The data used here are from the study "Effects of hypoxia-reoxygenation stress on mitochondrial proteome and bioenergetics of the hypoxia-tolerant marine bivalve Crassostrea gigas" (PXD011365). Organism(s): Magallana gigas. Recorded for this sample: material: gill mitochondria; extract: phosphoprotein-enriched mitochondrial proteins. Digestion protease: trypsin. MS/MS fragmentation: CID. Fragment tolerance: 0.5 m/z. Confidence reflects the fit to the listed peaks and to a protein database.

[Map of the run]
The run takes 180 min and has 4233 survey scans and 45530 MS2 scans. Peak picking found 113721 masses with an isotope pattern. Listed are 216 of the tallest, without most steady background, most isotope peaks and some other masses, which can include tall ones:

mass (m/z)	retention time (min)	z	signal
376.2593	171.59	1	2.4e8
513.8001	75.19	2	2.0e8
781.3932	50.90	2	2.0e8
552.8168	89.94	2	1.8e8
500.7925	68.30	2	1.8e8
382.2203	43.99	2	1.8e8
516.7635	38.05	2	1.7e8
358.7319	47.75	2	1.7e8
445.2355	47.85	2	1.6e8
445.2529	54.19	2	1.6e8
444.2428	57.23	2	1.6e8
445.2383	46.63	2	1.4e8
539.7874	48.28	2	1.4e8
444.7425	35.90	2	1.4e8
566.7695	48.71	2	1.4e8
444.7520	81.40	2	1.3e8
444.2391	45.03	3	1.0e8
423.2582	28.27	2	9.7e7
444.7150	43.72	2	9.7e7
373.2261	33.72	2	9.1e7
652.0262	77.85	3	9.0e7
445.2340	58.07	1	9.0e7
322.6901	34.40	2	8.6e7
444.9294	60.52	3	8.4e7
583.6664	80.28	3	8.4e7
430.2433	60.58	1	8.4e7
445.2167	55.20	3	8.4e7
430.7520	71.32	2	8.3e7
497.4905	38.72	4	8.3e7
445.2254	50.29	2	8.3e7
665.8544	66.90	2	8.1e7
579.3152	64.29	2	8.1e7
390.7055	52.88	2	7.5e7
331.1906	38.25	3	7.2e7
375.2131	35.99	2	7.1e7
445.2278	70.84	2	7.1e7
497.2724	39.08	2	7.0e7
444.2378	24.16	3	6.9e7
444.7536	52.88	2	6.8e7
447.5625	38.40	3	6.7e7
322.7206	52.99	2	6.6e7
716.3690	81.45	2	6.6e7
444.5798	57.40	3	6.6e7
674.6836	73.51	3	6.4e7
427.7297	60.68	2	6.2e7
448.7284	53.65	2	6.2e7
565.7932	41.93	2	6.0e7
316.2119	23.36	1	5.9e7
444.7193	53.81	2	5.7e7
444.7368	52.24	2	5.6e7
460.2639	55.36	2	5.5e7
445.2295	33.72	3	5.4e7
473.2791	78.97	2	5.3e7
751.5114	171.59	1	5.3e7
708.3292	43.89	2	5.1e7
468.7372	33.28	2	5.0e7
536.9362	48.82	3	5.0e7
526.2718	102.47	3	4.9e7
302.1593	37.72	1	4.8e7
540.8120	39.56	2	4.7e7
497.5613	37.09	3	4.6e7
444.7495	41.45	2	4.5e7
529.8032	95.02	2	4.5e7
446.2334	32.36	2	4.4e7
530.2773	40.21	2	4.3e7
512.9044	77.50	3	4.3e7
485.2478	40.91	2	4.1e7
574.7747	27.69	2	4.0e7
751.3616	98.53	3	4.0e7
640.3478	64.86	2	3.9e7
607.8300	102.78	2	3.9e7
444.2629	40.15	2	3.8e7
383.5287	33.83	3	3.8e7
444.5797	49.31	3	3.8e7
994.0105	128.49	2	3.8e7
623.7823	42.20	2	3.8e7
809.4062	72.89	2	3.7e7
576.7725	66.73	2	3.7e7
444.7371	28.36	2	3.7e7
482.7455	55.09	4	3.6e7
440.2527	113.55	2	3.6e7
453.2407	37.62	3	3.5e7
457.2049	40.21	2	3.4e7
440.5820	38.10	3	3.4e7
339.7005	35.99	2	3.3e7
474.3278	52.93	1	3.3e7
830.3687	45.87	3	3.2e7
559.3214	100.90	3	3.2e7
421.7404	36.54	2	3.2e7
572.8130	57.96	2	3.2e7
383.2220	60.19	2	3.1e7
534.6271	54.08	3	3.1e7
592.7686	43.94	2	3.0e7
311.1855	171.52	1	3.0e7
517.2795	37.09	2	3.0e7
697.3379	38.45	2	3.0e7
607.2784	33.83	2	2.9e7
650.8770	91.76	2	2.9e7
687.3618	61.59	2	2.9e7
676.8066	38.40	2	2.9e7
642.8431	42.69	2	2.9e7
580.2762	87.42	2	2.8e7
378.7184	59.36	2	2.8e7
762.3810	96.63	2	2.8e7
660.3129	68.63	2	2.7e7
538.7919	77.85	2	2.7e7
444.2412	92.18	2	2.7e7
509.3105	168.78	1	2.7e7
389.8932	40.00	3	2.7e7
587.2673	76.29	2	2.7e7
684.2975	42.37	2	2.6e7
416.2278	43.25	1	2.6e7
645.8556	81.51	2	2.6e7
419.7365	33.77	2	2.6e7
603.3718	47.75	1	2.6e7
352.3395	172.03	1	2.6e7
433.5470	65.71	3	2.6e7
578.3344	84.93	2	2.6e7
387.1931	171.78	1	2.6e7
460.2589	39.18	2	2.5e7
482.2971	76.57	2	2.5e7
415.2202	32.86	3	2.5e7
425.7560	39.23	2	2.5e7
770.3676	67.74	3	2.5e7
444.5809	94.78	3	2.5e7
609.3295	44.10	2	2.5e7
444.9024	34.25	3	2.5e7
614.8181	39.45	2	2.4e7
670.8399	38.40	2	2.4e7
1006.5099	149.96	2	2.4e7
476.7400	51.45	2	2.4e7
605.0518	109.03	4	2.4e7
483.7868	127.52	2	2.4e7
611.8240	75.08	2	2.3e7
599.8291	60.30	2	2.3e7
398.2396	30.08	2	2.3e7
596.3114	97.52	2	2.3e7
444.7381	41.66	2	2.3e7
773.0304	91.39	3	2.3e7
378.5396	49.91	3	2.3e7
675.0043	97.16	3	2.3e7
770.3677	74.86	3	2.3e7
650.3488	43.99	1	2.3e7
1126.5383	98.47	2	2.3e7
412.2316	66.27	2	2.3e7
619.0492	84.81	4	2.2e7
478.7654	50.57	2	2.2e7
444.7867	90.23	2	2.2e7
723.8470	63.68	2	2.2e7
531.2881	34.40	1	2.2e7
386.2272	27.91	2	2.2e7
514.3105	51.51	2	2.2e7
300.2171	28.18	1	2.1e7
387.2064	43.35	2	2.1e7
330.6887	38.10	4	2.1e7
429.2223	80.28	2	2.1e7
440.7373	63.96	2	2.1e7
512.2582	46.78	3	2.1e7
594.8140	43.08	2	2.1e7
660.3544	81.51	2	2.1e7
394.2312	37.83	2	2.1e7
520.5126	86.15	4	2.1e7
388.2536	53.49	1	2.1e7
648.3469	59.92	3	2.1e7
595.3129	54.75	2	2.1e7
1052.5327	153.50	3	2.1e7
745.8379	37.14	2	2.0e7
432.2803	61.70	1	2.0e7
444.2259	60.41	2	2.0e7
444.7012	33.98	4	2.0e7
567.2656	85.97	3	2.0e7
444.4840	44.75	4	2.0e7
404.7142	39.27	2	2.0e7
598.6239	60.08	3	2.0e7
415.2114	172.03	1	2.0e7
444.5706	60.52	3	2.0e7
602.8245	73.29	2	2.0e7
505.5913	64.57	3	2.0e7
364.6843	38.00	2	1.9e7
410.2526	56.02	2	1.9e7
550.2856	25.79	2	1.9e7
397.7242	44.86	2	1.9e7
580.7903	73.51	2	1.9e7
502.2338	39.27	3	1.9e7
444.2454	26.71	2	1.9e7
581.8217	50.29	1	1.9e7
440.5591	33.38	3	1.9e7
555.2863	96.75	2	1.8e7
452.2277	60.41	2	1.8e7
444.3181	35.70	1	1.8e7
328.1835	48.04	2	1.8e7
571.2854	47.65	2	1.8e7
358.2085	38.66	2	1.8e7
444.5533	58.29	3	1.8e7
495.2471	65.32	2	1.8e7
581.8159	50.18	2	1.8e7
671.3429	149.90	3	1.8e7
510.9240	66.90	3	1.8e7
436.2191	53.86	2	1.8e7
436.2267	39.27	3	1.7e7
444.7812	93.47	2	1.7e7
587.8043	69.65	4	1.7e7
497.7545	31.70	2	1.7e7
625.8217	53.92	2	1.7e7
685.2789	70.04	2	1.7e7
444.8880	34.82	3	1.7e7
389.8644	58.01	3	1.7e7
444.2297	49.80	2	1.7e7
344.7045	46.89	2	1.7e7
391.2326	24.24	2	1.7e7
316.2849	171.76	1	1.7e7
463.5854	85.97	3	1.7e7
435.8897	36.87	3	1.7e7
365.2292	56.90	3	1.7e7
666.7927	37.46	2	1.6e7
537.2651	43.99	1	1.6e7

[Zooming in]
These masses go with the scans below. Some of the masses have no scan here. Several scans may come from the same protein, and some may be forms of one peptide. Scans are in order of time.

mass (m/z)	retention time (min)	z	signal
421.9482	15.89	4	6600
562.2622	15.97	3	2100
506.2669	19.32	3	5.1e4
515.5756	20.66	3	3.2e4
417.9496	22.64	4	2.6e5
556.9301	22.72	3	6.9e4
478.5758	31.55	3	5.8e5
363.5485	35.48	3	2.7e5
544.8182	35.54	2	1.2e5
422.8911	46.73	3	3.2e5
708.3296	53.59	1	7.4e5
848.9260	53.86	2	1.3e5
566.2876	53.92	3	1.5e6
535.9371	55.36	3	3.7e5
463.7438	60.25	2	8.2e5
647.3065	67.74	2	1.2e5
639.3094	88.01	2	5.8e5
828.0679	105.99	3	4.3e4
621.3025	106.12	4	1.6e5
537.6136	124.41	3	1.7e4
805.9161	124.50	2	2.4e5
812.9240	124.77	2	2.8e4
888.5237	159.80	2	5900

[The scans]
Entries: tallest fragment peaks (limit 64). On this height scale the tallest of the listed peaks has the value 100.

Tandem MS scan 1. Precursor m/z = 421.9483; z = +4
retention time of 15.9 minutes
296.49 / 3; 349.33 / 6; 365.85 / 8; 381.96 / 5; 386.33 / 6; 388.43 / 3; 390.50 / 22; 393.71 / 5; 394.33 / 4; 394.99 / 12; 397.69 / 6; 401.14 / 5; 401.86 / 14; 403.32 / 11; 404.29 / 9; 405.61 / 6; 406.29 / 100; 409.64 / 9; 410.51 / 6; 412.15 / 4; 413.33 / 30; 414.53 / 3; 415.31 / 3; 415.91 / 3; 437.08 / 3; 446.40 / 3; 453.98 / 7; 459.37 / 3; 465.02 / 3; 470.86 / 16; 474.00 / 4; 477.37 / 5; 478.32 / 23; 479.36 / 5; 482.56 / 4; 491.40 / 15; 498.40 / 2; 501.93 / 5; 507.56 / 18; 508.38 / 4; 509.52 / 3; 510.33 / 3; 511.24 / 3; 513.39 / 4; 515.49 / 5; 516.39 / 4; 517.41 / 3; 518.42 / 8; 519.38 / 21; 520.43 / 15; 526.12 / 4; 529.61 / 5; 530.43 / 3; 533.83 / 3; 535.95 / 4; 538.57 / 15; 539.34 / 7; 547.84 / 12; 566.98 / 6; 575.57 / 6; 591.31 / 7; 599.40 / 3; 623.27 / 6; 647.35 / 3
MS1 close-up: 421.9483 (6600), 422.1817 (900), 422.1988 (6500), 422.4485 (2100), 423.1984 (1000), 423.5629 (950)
Rank 1: M(+15.99)QTTHDNHLIESSR
P(correct): 0.99
From: Ribosome-binding protein 1 (CGI_10004563, K1PHS4, Magallana gigas)
Fragment ions:
365.85 → b6^2 or b9^3
403.32 → y10^3 or b10^3
470.86 → y12^3
478.32 → y4 or b4
491.40 → b8^2
547.84 → b9^2
591.31 → y5

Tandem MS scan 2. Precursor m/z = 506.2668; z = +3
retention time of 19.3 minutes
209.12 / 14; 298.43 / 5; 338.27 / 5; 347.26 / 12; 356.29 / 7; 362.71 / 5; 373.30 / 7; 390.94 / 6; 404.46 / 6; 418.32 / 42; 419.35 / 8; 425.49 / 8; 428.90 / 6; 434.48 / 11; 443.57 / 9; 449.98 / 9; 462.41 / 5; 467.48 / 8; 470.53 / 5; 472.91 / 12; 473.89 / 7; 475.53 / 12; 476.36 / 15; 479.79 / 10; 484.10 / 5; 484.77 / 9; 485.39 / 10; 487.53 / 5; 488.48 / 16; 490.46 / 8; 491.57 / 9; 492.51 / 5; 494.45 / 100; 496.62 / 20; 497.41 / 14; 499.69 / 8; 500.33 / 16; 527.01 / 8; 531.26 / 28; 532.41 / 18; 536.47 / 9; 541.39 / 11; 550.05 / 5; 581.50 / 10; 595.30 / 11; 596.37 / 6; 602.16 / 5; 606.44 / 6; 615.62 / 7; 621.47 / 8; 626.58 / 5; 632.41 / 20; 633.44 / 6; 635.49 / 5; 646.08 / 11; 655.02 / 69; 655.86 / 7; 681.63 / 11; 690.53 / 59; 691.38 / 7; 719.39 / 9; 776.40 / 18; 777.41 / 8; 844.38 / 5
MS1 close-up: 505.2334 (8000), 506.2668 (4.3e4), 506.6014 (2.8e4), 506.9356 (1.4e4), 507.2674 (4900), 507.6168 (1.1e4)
Rank 1: HAFKEQGSTIATAR
P(correct): 0.99
From: Mitochondrial 2-oxodicarboxylate carrier (CGI_10011222, K1Q010, Magallana gigas)
Fragment ions:
209.12 → b2
338.27 → b3-H2O
347.26 → y3
356.29 → b3
418.32 → y4
419.35 → y4 iso1
484.77 → b9-H2O^2
500.33 → prec-H2O^3
531.26 → y5
541.39 → b10-H2O^2
581.50 → y11^2
595.30 → b5-H2O
632.41 → y6
633.44 → y6 iso1
655.02 → y12^2
690.53 → y13^2
719.39 → y7
776.40 → y8
777.41 → y8 iso1

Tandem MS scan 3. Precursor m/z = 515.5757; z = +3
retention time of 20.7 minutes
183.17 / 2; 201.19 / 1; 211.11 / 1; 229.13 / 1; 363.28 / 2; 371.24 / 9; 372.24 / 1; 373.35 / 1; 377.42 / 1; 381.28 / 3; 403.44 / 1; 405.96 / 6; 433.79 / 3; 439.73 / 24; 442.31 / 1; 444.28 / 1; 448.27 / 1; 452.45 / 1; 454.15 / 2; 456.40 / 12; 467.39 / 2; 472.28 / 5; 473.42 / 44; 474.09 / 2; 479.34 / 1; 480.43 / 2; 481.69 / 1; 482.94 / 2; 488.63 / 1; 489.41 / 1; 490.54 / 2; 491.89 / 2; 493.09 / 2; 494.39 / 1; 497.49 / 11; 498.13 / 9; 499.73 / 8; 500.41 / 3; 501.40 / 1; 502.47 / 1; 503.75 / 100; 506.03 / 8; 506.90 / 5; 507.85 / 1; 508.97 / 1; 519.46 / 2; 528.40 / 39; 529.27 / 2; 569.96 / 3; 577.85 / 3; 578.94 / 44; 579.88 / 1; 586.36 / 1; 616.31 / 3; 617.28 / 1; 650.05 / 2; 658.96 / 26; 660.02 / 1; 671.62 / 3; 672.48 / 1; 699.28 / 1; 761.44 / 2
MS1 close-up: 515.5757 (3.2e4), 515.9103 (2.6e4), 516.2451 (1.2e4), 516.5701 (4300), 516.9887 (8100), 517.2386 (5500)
Rank 1: EVC(+57.02)TGSTGHNEVVR
P(correct): 0.99
From: Mitochondrial peptide methionine sulfoxide reductase (CGI_10014143, K1RR10, Magallana gigas)
Fragment ions:
371.24 → b3-H2O
372.24 → b3-H2O iso1
405.96 → y7^2
439.73 → y12^3
456.40 → y8^2 or b9-H2O^2
472.28 → b4-H2O
499.73 → y9^2
528.40 → y10^2
569.96 → y11-H2O^2
577.85 → b11-H2O^2
578.94 → y11^2
658.96 → y12^2

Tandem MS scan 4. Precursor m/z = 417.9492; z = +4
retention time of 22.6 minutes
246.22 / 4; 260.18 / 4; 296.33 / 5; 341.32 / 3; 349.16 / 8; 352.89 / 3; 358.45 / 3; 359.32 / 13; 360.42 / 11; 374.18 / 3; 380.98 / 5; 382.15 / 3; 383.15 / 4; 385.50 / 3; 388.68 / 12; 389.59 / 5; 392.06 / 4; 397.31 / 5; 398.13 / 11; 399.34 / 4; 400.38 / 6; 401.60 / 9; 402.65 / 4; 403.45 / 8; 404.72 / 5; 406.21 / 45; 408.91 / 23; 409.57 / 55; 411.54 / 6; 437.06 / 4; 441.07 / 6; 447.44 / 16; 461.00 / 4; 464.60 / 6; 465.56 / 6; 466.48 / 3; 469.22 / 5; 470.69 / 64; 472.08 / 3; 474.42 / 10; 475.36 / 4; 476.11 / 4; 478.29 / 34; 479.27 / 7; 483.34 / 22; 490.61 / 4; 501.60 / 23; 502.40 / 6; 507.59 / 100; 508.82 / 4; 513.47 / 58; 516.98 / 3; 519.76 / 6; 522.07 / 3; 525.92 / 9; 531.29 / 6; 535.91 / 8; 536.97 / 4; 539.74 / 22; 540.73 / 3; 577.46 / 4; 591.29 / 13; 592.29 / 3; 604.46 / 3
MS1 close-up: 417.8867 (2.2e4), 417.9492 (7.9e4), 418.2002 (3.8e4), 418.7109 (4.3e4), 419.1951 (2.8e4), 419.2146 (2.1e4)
Relative to scan 1, this peptide measures about 16.00 Da lighter. Shared peaks include that scan's y5 and y12^3. Shifted by that mass, divided by the ion's charge: scan 1's b8^2 to 483.34, b9^2 to 539.74.
Rank 1: MQTTHDNHLIESSR
P(correct): 0.99
From: Ribosome-binding protein 1 (CGI_10004563, K1PHS4, Magallana gigas)
Fragment ions:
260.18 → b2
349.16 → y3
398.13 → b10^3
403.45 → y10^3
470.69 → y12^3
474.42 → b8-H2O^2
478.29 → y4 or y8^2
483.34 → b8^2
513.47 → y13^3
539.74 → b9^2
591.29 → y5
592.29 → y5 iso1

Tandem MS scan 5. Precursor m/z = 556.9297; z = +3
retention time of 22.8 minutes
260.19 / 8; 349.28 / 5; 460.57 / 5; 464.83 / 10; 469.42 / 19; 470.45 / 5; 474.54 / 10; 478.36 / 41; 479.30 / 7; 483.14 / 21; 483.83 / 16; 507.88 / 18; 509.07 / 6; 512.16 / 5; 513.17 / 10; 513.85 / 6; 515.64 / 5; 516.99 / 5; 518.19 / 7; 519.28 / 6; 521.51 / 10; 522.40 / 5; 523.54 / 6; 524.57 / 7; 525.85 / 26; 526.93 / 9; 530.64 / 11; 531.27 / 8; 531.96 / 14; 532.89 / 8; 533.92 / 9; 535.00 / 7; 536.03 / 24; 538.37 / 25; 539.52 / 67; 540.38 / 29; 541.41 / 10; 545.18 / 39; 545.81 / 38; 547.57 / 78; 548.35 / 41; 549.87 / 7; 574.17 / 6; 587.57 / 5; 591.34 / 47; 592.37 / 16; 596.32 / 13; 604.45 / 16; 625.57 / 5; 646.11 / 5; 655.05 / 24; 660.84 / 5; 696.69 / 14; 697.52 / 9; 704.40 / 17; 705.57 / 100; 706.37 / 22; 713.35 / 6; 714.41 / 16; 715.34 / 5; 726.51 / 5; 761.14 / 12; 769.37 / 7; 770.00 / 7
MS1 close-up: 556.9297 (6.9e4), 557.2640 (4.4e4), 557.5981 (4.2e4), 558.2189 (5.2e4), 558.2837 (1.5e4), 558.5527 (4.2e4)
The same neutral mass as scan 4, at another charge and at about the same time. The peaks in common include scan 4's b2, b8^2, b9^2, y3 and y5.
Rank 1: MQTTHDNHLIESSR
P(correct): 0.99
From: Ribosome-binding protein 1 (CGI_10004563, K1PHS4, Magallana gigas)
Fragment ions:
260.19 → b2
349.28 → y3
478.36 → y4 or y8^2
483.14 → b8^2
536.03 → y9^2
539.52 → b9^2
591.34 → y5
592.37 → y5 iso1
596.32 → b10^2
604.45 → y10^2
655.05 → y11^2
660.84 → b11^2
704.40 → y6 or b12^2
705.57 → y12^2
714.41 → b6
715.34 → b6 iso1

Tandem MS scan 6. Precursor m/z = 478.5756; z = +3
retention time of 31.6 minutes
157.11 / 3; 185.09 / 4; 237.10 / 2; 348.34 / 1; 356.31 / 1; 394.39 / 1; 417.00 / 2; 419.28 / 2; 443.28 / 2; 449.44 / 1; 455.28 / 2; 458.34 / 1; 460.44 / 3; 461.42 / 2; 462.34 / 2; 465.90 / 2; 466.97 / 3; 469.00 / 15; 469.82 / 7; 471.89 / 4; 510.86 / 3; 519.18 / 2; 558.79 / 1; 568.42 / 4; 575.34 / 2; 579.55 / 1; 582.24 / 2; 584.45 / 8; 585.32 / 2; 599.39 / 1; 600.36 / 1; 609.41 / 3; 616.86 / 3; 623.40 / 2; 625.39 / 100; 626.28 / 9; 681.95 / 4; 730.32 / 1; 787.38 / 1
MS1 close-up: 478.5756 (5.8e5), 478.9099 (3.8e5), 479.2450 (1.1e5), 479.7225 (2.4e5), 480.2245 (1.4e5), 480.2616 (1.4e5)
Rank 1: ALNDASSKELEEK
P(correct): 0.99
From: Ribosome-binding protein 1 (CGI_10004563, K1PHS4, Magallana gigas)
Fragment ions:
157.11 → a2
185.09 → b2
510.86 → y9^2
568.42 → y10^2
625.39 → y11^2
681.95 → y12^2

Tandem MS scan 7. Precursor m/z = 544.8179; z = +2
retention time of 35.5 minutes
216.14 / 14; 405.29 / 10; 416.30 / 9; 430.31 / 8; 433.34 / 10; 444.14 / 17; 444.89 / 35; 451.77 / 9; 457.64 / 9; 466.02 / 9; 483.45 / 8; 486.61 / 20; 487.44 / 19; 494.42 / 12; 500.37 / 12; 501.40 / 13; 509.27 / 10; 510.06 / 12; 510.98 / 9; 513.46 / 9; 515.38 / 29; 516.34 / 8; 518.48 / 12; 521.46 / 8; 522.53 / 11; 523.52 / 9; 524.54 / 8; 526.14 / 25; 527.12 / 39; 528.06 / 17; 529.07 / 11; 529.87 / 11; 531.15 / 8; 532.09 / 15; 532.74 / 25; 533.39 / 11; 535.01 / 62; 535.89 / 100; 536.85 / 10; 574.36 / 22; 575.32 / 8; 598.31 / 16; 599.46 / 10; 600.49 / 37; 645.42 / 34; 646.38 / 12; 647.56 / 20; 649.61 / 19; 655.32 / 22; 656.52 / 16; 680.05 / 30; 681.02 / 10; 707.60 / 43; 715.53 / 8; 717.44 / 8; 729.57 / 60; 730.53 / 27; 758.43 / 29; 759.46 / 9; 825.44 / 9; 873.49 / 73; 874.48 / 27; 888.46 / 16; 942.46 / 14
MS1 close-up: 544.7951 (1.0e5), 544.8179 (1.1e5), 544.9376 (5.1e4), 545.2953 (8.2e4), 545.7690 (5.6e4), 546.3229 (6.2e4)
Rank 1: SKDLASQIVK
P(correct): 0.99
From: Ribosome-binding protein 1 (CGI_10004563, K1PHS4, Magallana gigas)
Fragment ions:
216.14 → b2
416.30 → a4
444.14 → b4
501.40 → y9^2
515.38 → b5
516.34 → b5 iso1
535.89 → prec-H2O^2
574.36 → y5
575.32 → y5 iso1
645.42 → y6
646.38 → y6 iso1
758.43 → y7
759.46 → y7 iso1
825.44 → b8-H2O
873.49 → y8
874.48 → y8 iso1
942.46 → b9

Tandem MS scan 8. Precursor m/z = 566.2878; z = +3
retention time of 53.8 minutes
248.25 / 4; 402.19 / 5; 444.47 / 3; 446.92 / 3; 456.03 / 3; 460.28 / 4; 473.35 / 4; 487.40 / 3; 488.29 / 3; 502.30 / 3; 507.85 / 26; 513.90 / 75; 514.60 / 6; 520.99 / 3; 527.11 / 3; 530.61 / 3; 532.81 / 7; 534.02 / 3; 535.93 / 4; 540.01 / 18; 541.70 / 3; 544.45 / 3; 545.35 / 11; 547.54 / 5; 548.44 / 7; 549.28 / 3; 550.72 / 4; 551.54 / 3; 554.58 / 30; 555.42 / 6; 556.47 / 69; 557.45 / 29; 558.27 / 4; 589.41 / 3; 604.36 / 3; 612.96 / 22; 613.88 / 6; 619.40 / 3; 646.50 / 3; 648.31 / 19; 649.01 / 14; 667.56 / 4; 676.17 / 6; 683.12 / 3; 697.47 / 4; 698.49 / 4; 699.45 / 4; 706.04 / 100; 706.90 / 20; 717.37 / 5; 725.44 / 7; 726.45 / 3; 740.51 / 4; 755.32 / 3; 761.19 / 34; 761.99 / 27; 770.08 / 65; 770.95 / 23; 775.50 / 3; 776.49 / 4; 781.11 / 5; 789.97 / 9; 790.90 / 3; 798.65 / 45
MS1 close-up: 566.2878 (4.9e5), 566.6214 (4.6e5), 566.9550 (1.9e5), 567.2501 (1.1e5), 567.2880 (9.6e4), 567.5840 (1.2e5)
Rank 1: TGQDAIHQEQELVTK
P(correct): 0.99
From: Ribosome-binding protein 1 (CGI_10004563, K1PHS4, Magallana gigas)
Fragment ions:
248.25 → y2
402.19 → b4
460.28 → y4
473.35 → b5
513.90 → y13^3
554.58 → b10^2
556.47 → y9^2
589.41 → y5
612.96 → y10^2
648.31 → y11^2
706.04 → y12^2
717.37 → y6
770.08 → y13^2
798.65 → y14^2

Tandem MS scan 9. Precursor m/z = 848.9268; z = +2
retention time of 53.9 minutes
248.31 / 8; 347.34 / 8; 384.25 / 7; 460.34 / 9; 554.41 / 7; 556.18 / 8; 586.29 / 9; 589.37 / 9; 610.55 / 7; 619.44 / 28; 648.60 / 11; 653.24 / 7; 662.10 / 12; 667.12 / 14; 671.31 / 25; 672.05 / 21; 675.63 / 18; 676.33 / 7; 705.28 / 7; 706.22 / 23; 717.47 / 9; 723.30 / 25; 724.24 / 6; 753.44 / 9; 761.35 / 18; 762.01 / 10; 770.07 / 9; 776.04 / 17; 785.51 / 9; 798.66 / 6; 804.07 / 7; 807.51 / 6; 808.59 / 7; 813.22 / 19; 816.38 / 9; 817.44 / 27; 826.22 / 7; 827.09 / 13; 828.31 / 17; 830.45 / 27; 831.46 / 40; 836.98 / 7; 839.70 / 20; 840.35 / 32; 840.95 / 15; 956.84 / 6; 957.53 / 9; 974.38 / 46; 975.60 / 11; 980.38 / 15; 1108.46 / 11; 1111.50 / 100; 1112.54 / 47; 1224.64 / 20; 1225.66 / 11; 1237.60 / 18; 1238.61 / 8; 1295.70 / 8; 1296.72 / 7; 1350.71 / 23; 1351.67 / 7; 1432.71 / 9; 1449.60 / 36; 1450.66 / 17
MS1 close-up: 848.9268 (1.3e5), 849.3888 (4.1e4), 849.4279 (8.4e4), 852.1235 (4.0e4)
The same neutral mass as scan 8, in a different charge state and at about the same time. Shared peaks include that scan's y2, y4, y5, y6, y9^2, y11^2, y13^2 and y14^2.
Rank 1: TGQDAIHQEQELVTK
P(correct): 0.99
From: Ribosome-binding protein 1 (CGI_10004563, K1PHS4, Magallana gigas)
Fragment ions:
248.31 → y2
347.34 → y3
384.25 → b4-H2O
460.34 → y4
556.18 → y9^2
586.29 → b6
589.37 → y5
619.44 → b11^2
648.60 → y11^2
705.28 → b7-H2O
706.22 → b7-NH3
717.47 → y6
723.30 → b7
724.24 → b7 iso1
770.07 → y13^2
776.04 → b14^2
798.66 → y14^2
828.31 → y7-H2O
840.35 → prec-H2O^2
957.53 → y8-NH3
974.38 → y8
980.38 → b9
1108.46 → b10
1111.50 → y9
1112.54 → y9 iso1
1224.64 → y10
1225.66 → y10 iso1
1237.60 → b11
1238.61 → b11 iso1
1295.70 → y11
1296.72 → y11 iso1
1350.71 → b12
1351.67 → b12 iso1
1432.71 → b13-NH3
1449.60 → b13
1450.66 → b13 iso1

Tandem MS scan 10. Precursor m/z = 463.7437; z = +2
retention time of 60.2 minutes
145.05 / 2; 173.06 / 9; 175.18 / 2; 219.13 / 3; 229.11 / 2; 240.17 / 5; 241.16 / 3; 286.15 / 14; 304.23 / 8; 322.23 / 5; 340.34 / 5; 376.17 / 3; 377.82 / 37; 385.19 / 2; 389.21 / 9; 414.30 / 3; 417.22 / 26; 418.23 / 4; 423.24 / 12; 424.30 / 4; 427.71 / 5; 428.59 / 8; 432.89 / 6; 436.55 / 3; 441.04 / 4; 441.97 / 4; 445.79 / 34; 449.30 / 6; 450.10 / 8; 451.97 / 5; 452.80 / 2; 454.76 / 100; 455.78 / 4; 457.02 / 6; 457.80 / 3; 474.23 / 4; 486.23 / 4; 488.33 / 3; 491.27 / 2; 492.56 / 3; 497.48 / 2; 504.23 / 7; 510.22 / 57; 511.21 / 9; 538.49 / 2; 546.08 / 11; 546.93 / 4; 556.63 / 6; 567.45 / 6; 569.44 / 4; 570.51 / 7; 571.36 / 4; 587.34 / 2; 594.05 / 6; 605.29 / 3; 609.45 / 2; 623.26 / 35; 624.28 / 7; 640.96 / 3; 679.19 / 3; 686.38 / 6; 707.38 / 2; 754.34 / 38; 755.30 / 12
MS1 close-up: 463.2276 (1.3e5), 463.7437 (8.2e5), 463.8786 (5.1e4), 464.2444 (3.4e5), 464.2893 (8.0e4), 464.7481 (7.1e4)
Rank 1: ATMLSTFR
P(correct): 0.99
From: Solute carrier family 25 member 46 (CGI_10023833, K1Q696, Magallana gigas)
Fragment ions:
145.05 → a2
173.06 → b2
175.18 → y1
286.15 → b3-H2O
304.23 → b3 or y2-H2O
322.23 → y2
377.82 → y6^2
389.21 → a4
417.22 → b4
418.23 → b4 iso1
423.24 → y3
424.30 → y3 iso1
454.76 → prec-H2O^2
486.23 → b5-H2O
504.23 → b5
510.22 → y4
511.21 → y4 iso1
587.34 → b6-H2O
623.26 → y5
624.28 → y5 iso1
754.34 → y6
755.30 → y6 iso1

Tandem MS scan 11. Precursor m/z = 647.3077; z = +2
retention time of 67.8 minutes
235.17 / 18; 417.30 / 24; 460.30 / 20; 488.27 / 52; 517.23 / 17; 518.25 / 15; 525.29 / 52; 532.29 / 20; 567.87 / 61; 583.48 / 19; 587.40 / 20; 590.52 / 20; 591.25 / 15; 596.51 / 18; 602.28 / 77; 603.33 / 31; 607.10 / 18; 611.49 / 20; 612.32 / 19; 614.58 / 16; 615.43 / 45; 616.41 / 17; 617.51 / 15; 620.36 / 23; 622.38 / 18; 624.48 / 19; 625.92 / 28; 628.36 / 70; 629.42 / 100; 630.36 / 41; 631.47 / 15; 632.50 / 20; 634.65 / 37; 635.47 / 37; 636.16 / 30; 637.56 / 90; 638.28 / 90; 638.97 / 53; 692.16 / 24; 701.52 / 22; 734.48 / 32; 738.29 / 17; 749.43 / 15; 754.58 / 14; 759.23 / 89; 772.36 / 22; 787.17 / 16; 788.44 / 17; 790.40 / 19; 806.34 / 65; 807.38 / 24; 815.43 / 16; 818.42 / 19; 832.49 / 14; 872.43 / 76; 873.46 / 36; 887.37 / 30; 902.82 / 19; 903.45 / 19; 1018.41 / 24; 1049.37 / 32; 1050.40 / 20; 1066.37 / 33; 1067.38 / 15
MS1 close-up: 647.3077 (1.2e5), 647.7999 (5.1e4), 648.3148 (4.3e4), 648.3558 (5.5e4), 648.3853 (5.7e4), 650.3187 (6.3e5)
Rank 1: LMGWGM(+15.99)PQTTR
P(correct): 0.99
From: Solute carrier family 25 member 46 (CGI_10023833, K1Q696, Magallana gigas)
Fragment ions:
460.30 → a4
488.27 → b4
525.29 → y9^2
602.28 → y5
603.33 → y5 iso1
638.28 → prec-H2O^2
692.16 → b6
749.43 → y6
806.34 → y7
807.38 → y7 iso1
1018.41 → b9
1049.37 → y9
1050.40 → y9 iso1

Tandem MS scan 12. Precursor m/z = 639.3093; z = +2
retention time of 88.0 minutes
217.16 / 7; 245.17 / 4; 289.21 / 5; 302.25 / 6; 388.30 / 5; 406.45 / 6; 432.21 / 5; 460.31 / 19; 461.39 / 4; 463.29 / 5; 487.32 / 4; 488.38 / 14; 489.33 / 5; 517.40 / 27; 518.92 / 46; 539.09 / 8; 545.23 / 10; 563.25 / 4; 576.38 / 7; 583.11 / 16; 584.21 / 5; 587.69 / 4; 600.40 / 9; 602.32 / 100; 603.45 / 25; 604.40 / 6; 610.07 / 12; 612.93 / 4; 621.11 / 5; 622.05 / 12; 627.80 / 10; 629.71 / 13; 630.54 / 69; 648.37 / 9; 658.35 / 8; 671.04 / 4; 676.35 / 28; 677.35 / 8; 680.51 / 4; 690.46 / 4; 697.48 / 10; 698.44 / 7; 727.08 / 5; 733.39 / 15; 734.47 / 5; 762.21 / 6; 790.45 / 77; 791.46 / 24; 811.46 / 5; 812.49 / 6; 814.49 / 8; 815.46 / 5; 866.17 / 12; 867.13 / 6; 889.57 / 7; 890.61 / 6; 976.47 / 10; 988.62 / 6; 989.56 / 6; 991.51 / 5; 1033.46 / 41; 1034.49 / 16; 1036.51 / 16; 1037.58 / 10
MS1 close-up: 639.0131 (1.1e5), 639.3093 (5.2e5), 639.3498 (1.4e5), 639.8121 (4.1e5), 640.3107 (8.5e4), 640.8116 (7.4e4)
Relative to scan 11, the neutral mass is about 16.00 Da lighter. The peaks in common include that scan's b4 and y5. Shifted by that mass, divided by the ion's charge: scan 11's b6 to 676.35, y6 to 733.39, y7 to 790.45, y9 to 1033.46, y9^2 to 517.40.
Rank 1: LMGWGMPQTTR
P(correct): 0.99
From: Solute carrier family 25 member 46 (CGI_10023833, K1Q696, Magallana gigas)
Fragment ions:
217.16 → a2
245.17 → b2
302.25 → b3
460.31 → a4
487.32 → y4-H2O
488.38 → b4
489.33 → b4 iso1
517.40 → y9^2
545.23 → b5
583.11 → y10^2
602.32 → y5
603.45 → y5 iso1
630.54 → prec-H2O^2
658.35 → b6-H2O
676.35 → b6
677.35 → b6 iso1
733.39 → y6
734.47 → y6 iso1
790.45 → y7
791.46 → y7 iso1
976.47 → y8
1033.46 → y9
1034.49 → y9 iso1

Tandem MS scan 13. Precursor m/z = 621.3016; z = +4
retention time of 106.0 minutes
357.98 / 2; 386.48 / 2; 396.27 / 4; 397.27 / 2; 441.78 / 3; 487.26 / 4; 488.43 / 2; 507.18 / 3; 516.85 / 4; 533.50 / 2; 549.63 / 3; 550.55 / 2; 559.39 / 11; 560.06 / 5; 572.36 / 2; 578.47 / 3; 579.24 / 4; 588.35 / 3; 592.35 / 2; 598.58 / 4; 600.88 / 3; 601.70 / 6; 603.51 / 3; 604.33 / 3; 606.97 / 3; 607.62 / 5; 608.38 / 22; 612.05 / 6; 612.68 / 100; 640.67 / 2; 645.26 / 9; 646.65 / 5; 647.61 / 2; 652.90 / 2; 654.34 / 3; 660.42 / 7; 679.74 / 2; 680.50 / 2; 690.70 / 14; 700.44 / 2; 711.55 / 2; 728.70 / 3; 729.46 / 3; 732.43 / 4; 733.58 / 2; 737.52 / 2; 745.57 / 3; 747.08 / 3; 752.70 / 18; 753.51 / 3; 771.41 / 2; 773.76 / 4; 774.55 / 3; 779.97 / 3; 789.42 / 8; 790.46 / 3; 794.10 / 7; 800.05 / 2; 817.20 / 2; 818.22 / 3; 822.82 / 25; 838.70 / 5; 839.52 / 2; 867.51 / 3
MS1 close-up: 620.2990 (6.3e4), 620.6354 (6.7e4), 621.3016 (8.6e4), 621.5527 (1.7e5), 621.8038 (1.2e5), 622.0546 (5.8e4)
Rank 1: QVADIYGHYKELFEGSGTGPGEK
P(correct): 0.99
From: V-type proton ATPase subunit (A0A8W8K2T6, Magallana gigas)
Fragment ions:
396.27 → b4-H2O
487.26 → y5
645.26 → y7
690.70 → y19^3
732.43 → y8
733.58 → y8 iso1
752.70 → y21^3
771.41 → y9-H2O
789.42 → y9
790.46 → y9 iso1

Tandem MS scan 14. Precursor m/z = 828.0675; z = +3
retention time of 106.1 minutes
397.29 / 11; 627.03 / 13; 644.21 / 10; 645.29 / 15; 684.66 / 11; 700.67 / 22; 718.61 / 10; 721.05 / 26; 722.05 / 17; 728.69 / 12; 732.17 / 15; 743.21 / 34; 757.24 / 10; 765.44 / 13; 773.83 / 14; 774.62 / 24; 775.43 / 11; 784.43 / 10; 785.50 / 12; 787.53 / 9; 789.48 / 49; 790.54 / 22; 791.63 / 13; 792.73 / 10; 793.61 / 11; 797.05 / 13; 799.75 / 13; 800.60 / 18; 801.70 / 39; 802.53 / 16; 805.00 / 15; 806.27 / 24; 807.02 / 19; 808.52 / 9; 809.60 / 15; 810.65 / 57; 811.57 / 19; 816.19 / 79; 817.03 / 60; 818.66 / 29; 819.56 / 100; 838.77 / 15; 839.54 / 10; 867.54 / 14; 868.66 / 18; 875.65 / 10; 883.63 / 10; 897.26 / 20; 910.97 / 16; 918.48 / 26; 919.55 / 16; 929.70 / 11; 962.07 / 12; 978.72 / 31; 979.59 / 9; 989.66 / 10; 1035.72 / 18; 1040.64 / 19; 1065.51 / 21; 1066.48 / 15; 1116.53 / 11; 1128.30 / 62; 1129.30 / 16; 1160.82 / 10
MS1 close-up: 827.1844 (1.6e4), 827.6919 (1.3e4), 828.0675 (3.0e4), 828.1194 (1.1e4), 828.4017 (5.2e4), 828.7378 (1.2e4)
Rank 1: QVADIYGHYKELFEGSGTGPGEK
P(correct): 0.99
From: V-type proton ATPase subunit (A0A8W8K2T6, Magallana gigas)
Fragment ions:
645.29 → y7
718.61 → y14^2
789.48 → y9
790.54 → y9 iso1
868.66 → y16^2
897.26 → y17^2
918.48 → y10
978.72 → y18^2
1065.51 → y11
1066.48 → y11 iso1
1128.30 → y21^2

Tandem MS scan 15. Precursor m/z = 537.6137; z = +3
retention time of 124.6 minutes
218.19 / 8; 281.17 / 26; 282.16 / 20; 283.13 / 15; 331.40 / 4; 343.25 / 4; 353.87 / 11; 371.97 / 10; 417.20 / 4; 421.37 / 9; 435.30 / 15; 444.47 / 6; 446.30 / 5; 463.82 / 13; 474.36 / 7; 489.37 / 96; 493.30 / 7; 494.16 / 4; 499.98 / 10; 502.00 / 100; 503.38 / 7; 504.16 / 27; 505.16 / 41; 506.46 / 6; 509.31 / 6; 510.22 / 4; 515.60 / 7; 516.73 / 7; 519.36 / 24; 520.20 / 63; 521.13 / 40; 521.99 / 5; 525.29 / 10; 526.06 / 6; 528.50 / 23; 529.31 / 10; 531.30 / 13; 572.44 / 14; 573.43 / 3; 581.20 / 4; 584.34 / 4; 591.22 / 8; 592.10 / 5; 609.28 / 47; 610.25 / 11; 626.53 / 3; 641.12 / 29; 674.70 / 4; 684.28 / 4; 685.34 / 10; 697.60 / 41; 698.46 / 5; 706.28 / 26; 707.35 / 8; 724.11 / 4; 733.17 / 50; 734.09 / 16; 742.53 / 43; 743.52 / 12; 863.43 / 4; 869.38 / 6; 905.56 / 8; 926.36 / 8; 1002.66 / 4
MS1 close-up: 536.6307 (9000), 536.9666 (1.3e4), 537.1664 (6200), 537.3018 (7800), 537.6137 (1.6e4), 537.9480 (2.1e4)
Rank 1: C(+57.02)GDLYPYGLQLLAK
P(correct): 0.99
From: V-type proton ATPase subunit (A0A8W8K2T6, Magallana gigas)
Fragment ions:
331.40 → y3
343.25 → y6^2
353.87 → b6^2
371.97 → y7^2
435.30 → b7^2
446.30 → b4
463.82 → b8^2
502.00 → y9^2
520.20 → b9^2
572.44 → y5
573.43 → y5 iso1
584.34 → b10^2
591.22 → b5-H2O
609.28 → b5
610.25 → b5 iso1
641.12 → b11^2
685.34 → y6
697.60 → y12^2 or b12^2
706.28 → b6
707.35 → b6 iso1
733.17 → b13^2
742.53 → y7
743.52 → y7 iso1
869.38 → b7
905.56 → y8
926.36 → b8
1002.66 → y9

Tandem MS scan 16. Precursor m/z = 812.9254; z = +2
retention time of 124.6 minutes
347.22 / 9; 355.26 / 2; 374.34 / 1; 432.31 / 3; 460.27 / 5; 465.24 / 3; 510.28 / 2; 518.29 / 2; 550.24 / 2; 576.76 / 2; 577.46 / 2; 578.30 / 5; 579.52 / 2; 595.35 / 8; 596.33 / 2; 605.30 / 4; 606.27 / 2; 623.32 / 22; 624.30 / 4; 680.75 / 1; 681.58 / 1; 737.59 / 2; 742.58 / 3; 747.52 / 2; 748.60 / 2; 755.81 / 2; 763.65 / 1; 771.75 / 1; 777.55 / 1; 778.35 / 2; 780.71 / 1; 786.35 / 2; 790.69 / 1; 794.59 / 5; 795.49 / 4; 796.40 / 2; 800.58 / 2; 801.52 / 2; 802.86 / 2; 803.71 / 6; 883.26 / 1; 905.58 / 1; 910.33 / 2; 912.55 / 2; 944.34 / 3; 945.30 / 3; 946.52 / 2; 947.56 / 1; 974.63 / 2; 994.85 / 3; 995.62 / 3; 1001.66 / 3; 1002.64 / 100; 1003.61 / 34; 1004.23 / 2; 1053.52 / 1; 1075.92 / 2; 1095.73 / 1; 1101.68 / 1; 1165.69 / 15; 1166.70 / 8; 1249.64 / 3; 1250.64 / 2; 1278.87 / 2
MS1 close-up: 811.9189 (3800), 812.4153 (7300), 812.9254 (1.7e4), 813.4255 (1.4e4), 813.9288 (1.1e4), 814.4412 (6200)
Rank 1: C(+71.04)GDLYPYGLQLLAK
P(correct): 0.40
Next best: something unlisted, 0.60
From: V-type proton ATPase subunit (A0A8W8K2T6, Magallana gigas), if the peptide is right
Fragment ions:
347.22 → b3
432.31 → a4
460.27 → b4
595.35 → a5
605.30 → b5-H2O
606.27 → b5-H2O iso1
623.32 → b5
624.30 → b5 iso1
742.58 → y7
912.55 → a8
1002.64 → y9
1003.61 → y9 iso1
1165.69 → y10
1166.70 → y10 iso1

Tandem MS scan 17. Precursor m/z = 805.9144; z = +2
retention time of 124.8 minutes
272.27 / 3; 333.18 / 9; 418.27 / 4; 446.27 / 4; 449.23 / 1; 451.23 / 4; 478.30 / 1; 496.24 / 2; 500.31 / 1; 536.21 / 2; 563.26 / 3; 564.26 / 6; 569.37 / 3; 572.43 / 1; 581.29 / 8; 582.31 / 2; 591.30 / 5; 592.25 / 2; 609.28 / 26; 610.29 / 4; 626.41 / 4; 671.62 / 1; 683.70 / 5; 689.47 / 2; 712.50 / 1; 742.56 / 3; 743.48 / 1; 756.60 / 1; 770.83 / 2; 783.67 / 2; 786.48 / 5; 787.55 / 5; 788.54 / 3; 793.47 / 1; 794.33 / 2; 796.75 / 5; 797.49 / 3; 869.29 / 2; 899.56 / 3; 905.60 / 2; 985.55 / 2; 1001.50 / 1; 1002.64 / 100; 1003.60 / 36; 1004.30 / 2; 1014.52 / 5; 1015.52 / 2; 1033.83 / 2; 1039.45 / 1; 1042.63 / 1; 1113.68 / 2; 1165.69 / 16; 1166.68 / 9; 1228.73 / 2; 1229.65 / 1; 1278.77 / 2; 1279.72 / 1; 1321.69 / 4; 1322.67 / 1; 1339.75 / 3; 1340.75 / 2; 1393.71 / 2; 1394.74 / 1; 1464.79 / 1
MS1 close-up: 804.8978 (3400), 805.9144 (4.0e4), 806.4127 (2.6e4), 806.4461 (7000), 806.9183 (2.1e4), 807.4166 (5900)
The same neutral mass as scan 15, in a different charge state and at about the same time. The peaks in common include that scan's b4, b5, y5, y7 and y9.
Rank 1: C(+57.02)GDLYPYGLQLLAK
P(correct): 0.99
From: V-type proton ATPase subunit (A0A8W8K2T6, Magallana gigas)
Fragment ions:
333.18 → b3
418.27 → a4
446.27 → b4
572.43 → y5
581.29 → a5
591.30 → b5-H2O
609.28 → b5
610.29 → b5 iso1
742.56 → y7
743.48 → y7 iso1
1002.64 → y9
1003.60 → y9 iso1
1165.69 → y10
1166.68 → y10 iso1
1393.71 → b12
1394.74 → b12 iso1
1464.79 → b13

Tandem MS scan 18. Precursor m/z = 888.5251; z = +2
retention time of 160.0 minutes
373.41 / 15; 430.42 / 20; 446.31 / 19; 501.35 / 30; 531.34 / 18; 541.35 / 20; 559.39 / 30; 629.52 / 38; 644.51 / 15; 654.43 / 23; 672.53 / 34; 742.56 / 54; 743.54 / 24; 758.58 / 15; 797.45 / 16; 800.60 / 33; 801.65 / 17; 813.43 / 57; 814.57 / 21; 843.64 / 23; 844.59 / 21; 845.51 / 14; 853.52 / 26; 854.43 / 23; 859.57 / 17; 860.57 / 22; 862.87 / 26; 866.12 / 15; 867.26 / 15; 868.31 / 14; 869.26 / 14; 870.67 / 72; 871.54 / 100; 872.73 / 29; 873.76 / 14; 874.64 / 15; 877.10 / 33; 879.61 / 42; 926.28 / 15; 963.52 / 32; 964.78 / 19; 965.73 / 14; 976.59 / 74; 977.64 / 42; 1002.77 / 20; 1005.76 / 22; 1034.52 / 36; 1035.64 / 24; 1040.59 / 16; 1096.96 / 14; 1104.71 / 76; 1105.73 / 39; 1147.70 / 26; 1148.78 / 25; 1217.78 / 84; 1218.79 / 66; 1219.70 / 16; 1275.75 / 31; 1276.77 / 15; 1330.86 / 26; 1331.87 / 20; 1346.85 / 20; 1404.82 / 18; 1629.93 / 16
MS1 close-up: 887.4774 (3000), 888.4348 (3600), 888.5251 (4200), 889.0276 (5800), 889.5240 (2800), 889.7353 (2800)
Rank 1: GFGALILQYALQAGLLK
P(correct): 0.99
From: Solute carrier family 25 member 46 (CGI_10023833, K1Q696, Magallana gigas)
Fragment ions:
373.41 → y3
430.42 → y4
446.31 → b5
501.35 → y5
531.34 → a6
541.35 → b6-H2O
559.39 → b6
629.52 → y6
644.51 → a7
654.43 → b7-H2O
672.53 → b7
742.56 → y7
743.54 → y7 iso1
800.60 → b8
801.65 → b8 iso1
813.43 → y8
814.57 → y8 iso1
879.61 → prec-H2O^2
963.52 → b9
976.59 → y9
977.64 → y9 iso1
1034.52 → b10
1035.64 → b10 iso1
1104.71 → y10
1105.73 → y10 iso1
1147.70 → b11
1217.78 → y11
1218.79 → y11 iso1
1275.75 → b12
1276.77 → b12 iso1
1330.86 → y12
1331.87 → y12 iso1
1346.85 → b13
1629.93 → b16

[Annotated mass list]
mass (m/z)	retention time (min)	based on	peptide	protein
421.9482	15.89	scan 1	M(+15.99)QTTHDNHLIESSR	Ribosome-binding protein 1 (K1PHS4)
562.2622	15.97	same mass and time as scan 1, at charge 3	M(+15.99)QTTHDNHLIESSR	Ribosome-binding protein 1 (K1PHS4)
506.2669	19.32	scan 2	HAFKEQGSTIATAR	Mitochondrial 2-oxodicarboxylate carrier (K1Q010)
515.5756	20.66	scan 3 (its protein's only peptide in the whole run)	EVC(+57.02)TGSTGHNEVVR	Mitochondrial peptide methionine sulfoxide reductase (K1RR10) (rests on one peptide)
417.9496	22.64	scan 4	MQTTHDNHLIESSR	Ribosome-binding protein 1 (K1PHS4)
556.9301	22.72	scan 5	MQTTHDNHLIESSR	Ribosome-binding protein 1 (K1PHS4)
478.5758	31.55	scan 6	ALNDASSKELEEK	Ribosome-binding protein 1 (K1PHS4)
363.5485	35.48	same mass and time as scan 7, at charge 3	SKDLASQIVK	Ribosome-binding protein 1 (K1PHS4)
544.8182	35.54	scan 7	SKDLASQIVK	Ribosome-binding protein 1 (K1PHS4)
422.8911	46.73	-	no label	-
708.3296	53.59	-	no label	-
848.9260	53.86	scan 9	TGQDAIHQEQELVTK	Ribosome-binding protein 1 (K1PHS4)
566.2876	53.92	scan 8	TGQDAIHQEQELVTK	Ribosome-binding protein 1 (K1PHS4)
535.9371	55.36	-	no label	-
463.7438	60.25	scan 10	ATMLSTFR	Solute carrier family 25 member 46 (K1Q696)
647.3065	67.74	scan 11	LMGWGM(+15.99)PQTTR	Solute carrier family 25 member 46 (K1Q696)
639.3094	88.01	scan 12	LMGWGMPQTTR	Solute carrier family 25 member 46 (K1Q696)
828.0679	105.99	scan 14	QVADIYGHYKELFEGSGTGPGEK	V-type proton ATPase subunit (A0A8W8K2T6)
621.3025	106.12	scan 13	QVADIYGHYKELFEGSGTGPGEK	V-type proton ATPase subunit (A0A8W8K2T6)
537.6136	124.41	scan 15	C(+57.02)GDLYPYGLQLLAK	V-type proton ATPase subunit (A0A8W8K2T6)
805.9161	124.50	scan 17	C(+57.02)GDLYPYGLQLLAK	V-type proton ATPase subunit (A0A8W8K2T6)
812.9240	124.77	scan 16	C(+71.04)GDLYPYGLQLLAK (only a guess)	V-type proton ATPase subunit (A0A8W8K2T6), if the peptide is right
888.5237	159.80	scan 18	GFGALILQYALQAGLLK	Solute carrier family 25 member 46 (K1Q696)

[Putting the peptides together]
- Scans 1, 4, 5, 6, 7, 8 and 9: 4 peptides of Ribosome-binding protein 1 (CGI_10004563, K1PHS4, Magallana gigas). These scans cover residues 330-343, 488-500, 984-993 and 1000-1014 of its 1058 residues.
- Scans 10, 11, 12 and 18: 3 peptides of Solute carrier family 25 member 46 (CGI_10023833, K1Q696, Magallana gigas). These scans cover residues 194-204, 231-238 and 339-355 of its 482 residues.
- Scans 13, 14, 15 and 17: 2 peptides of V-type proton ATPase subunit (A0A8W8K2T6, Magallana gigas). These scans cover residues 245-258 and 267-289 of its 352 residues. Scan 16 may belong here too.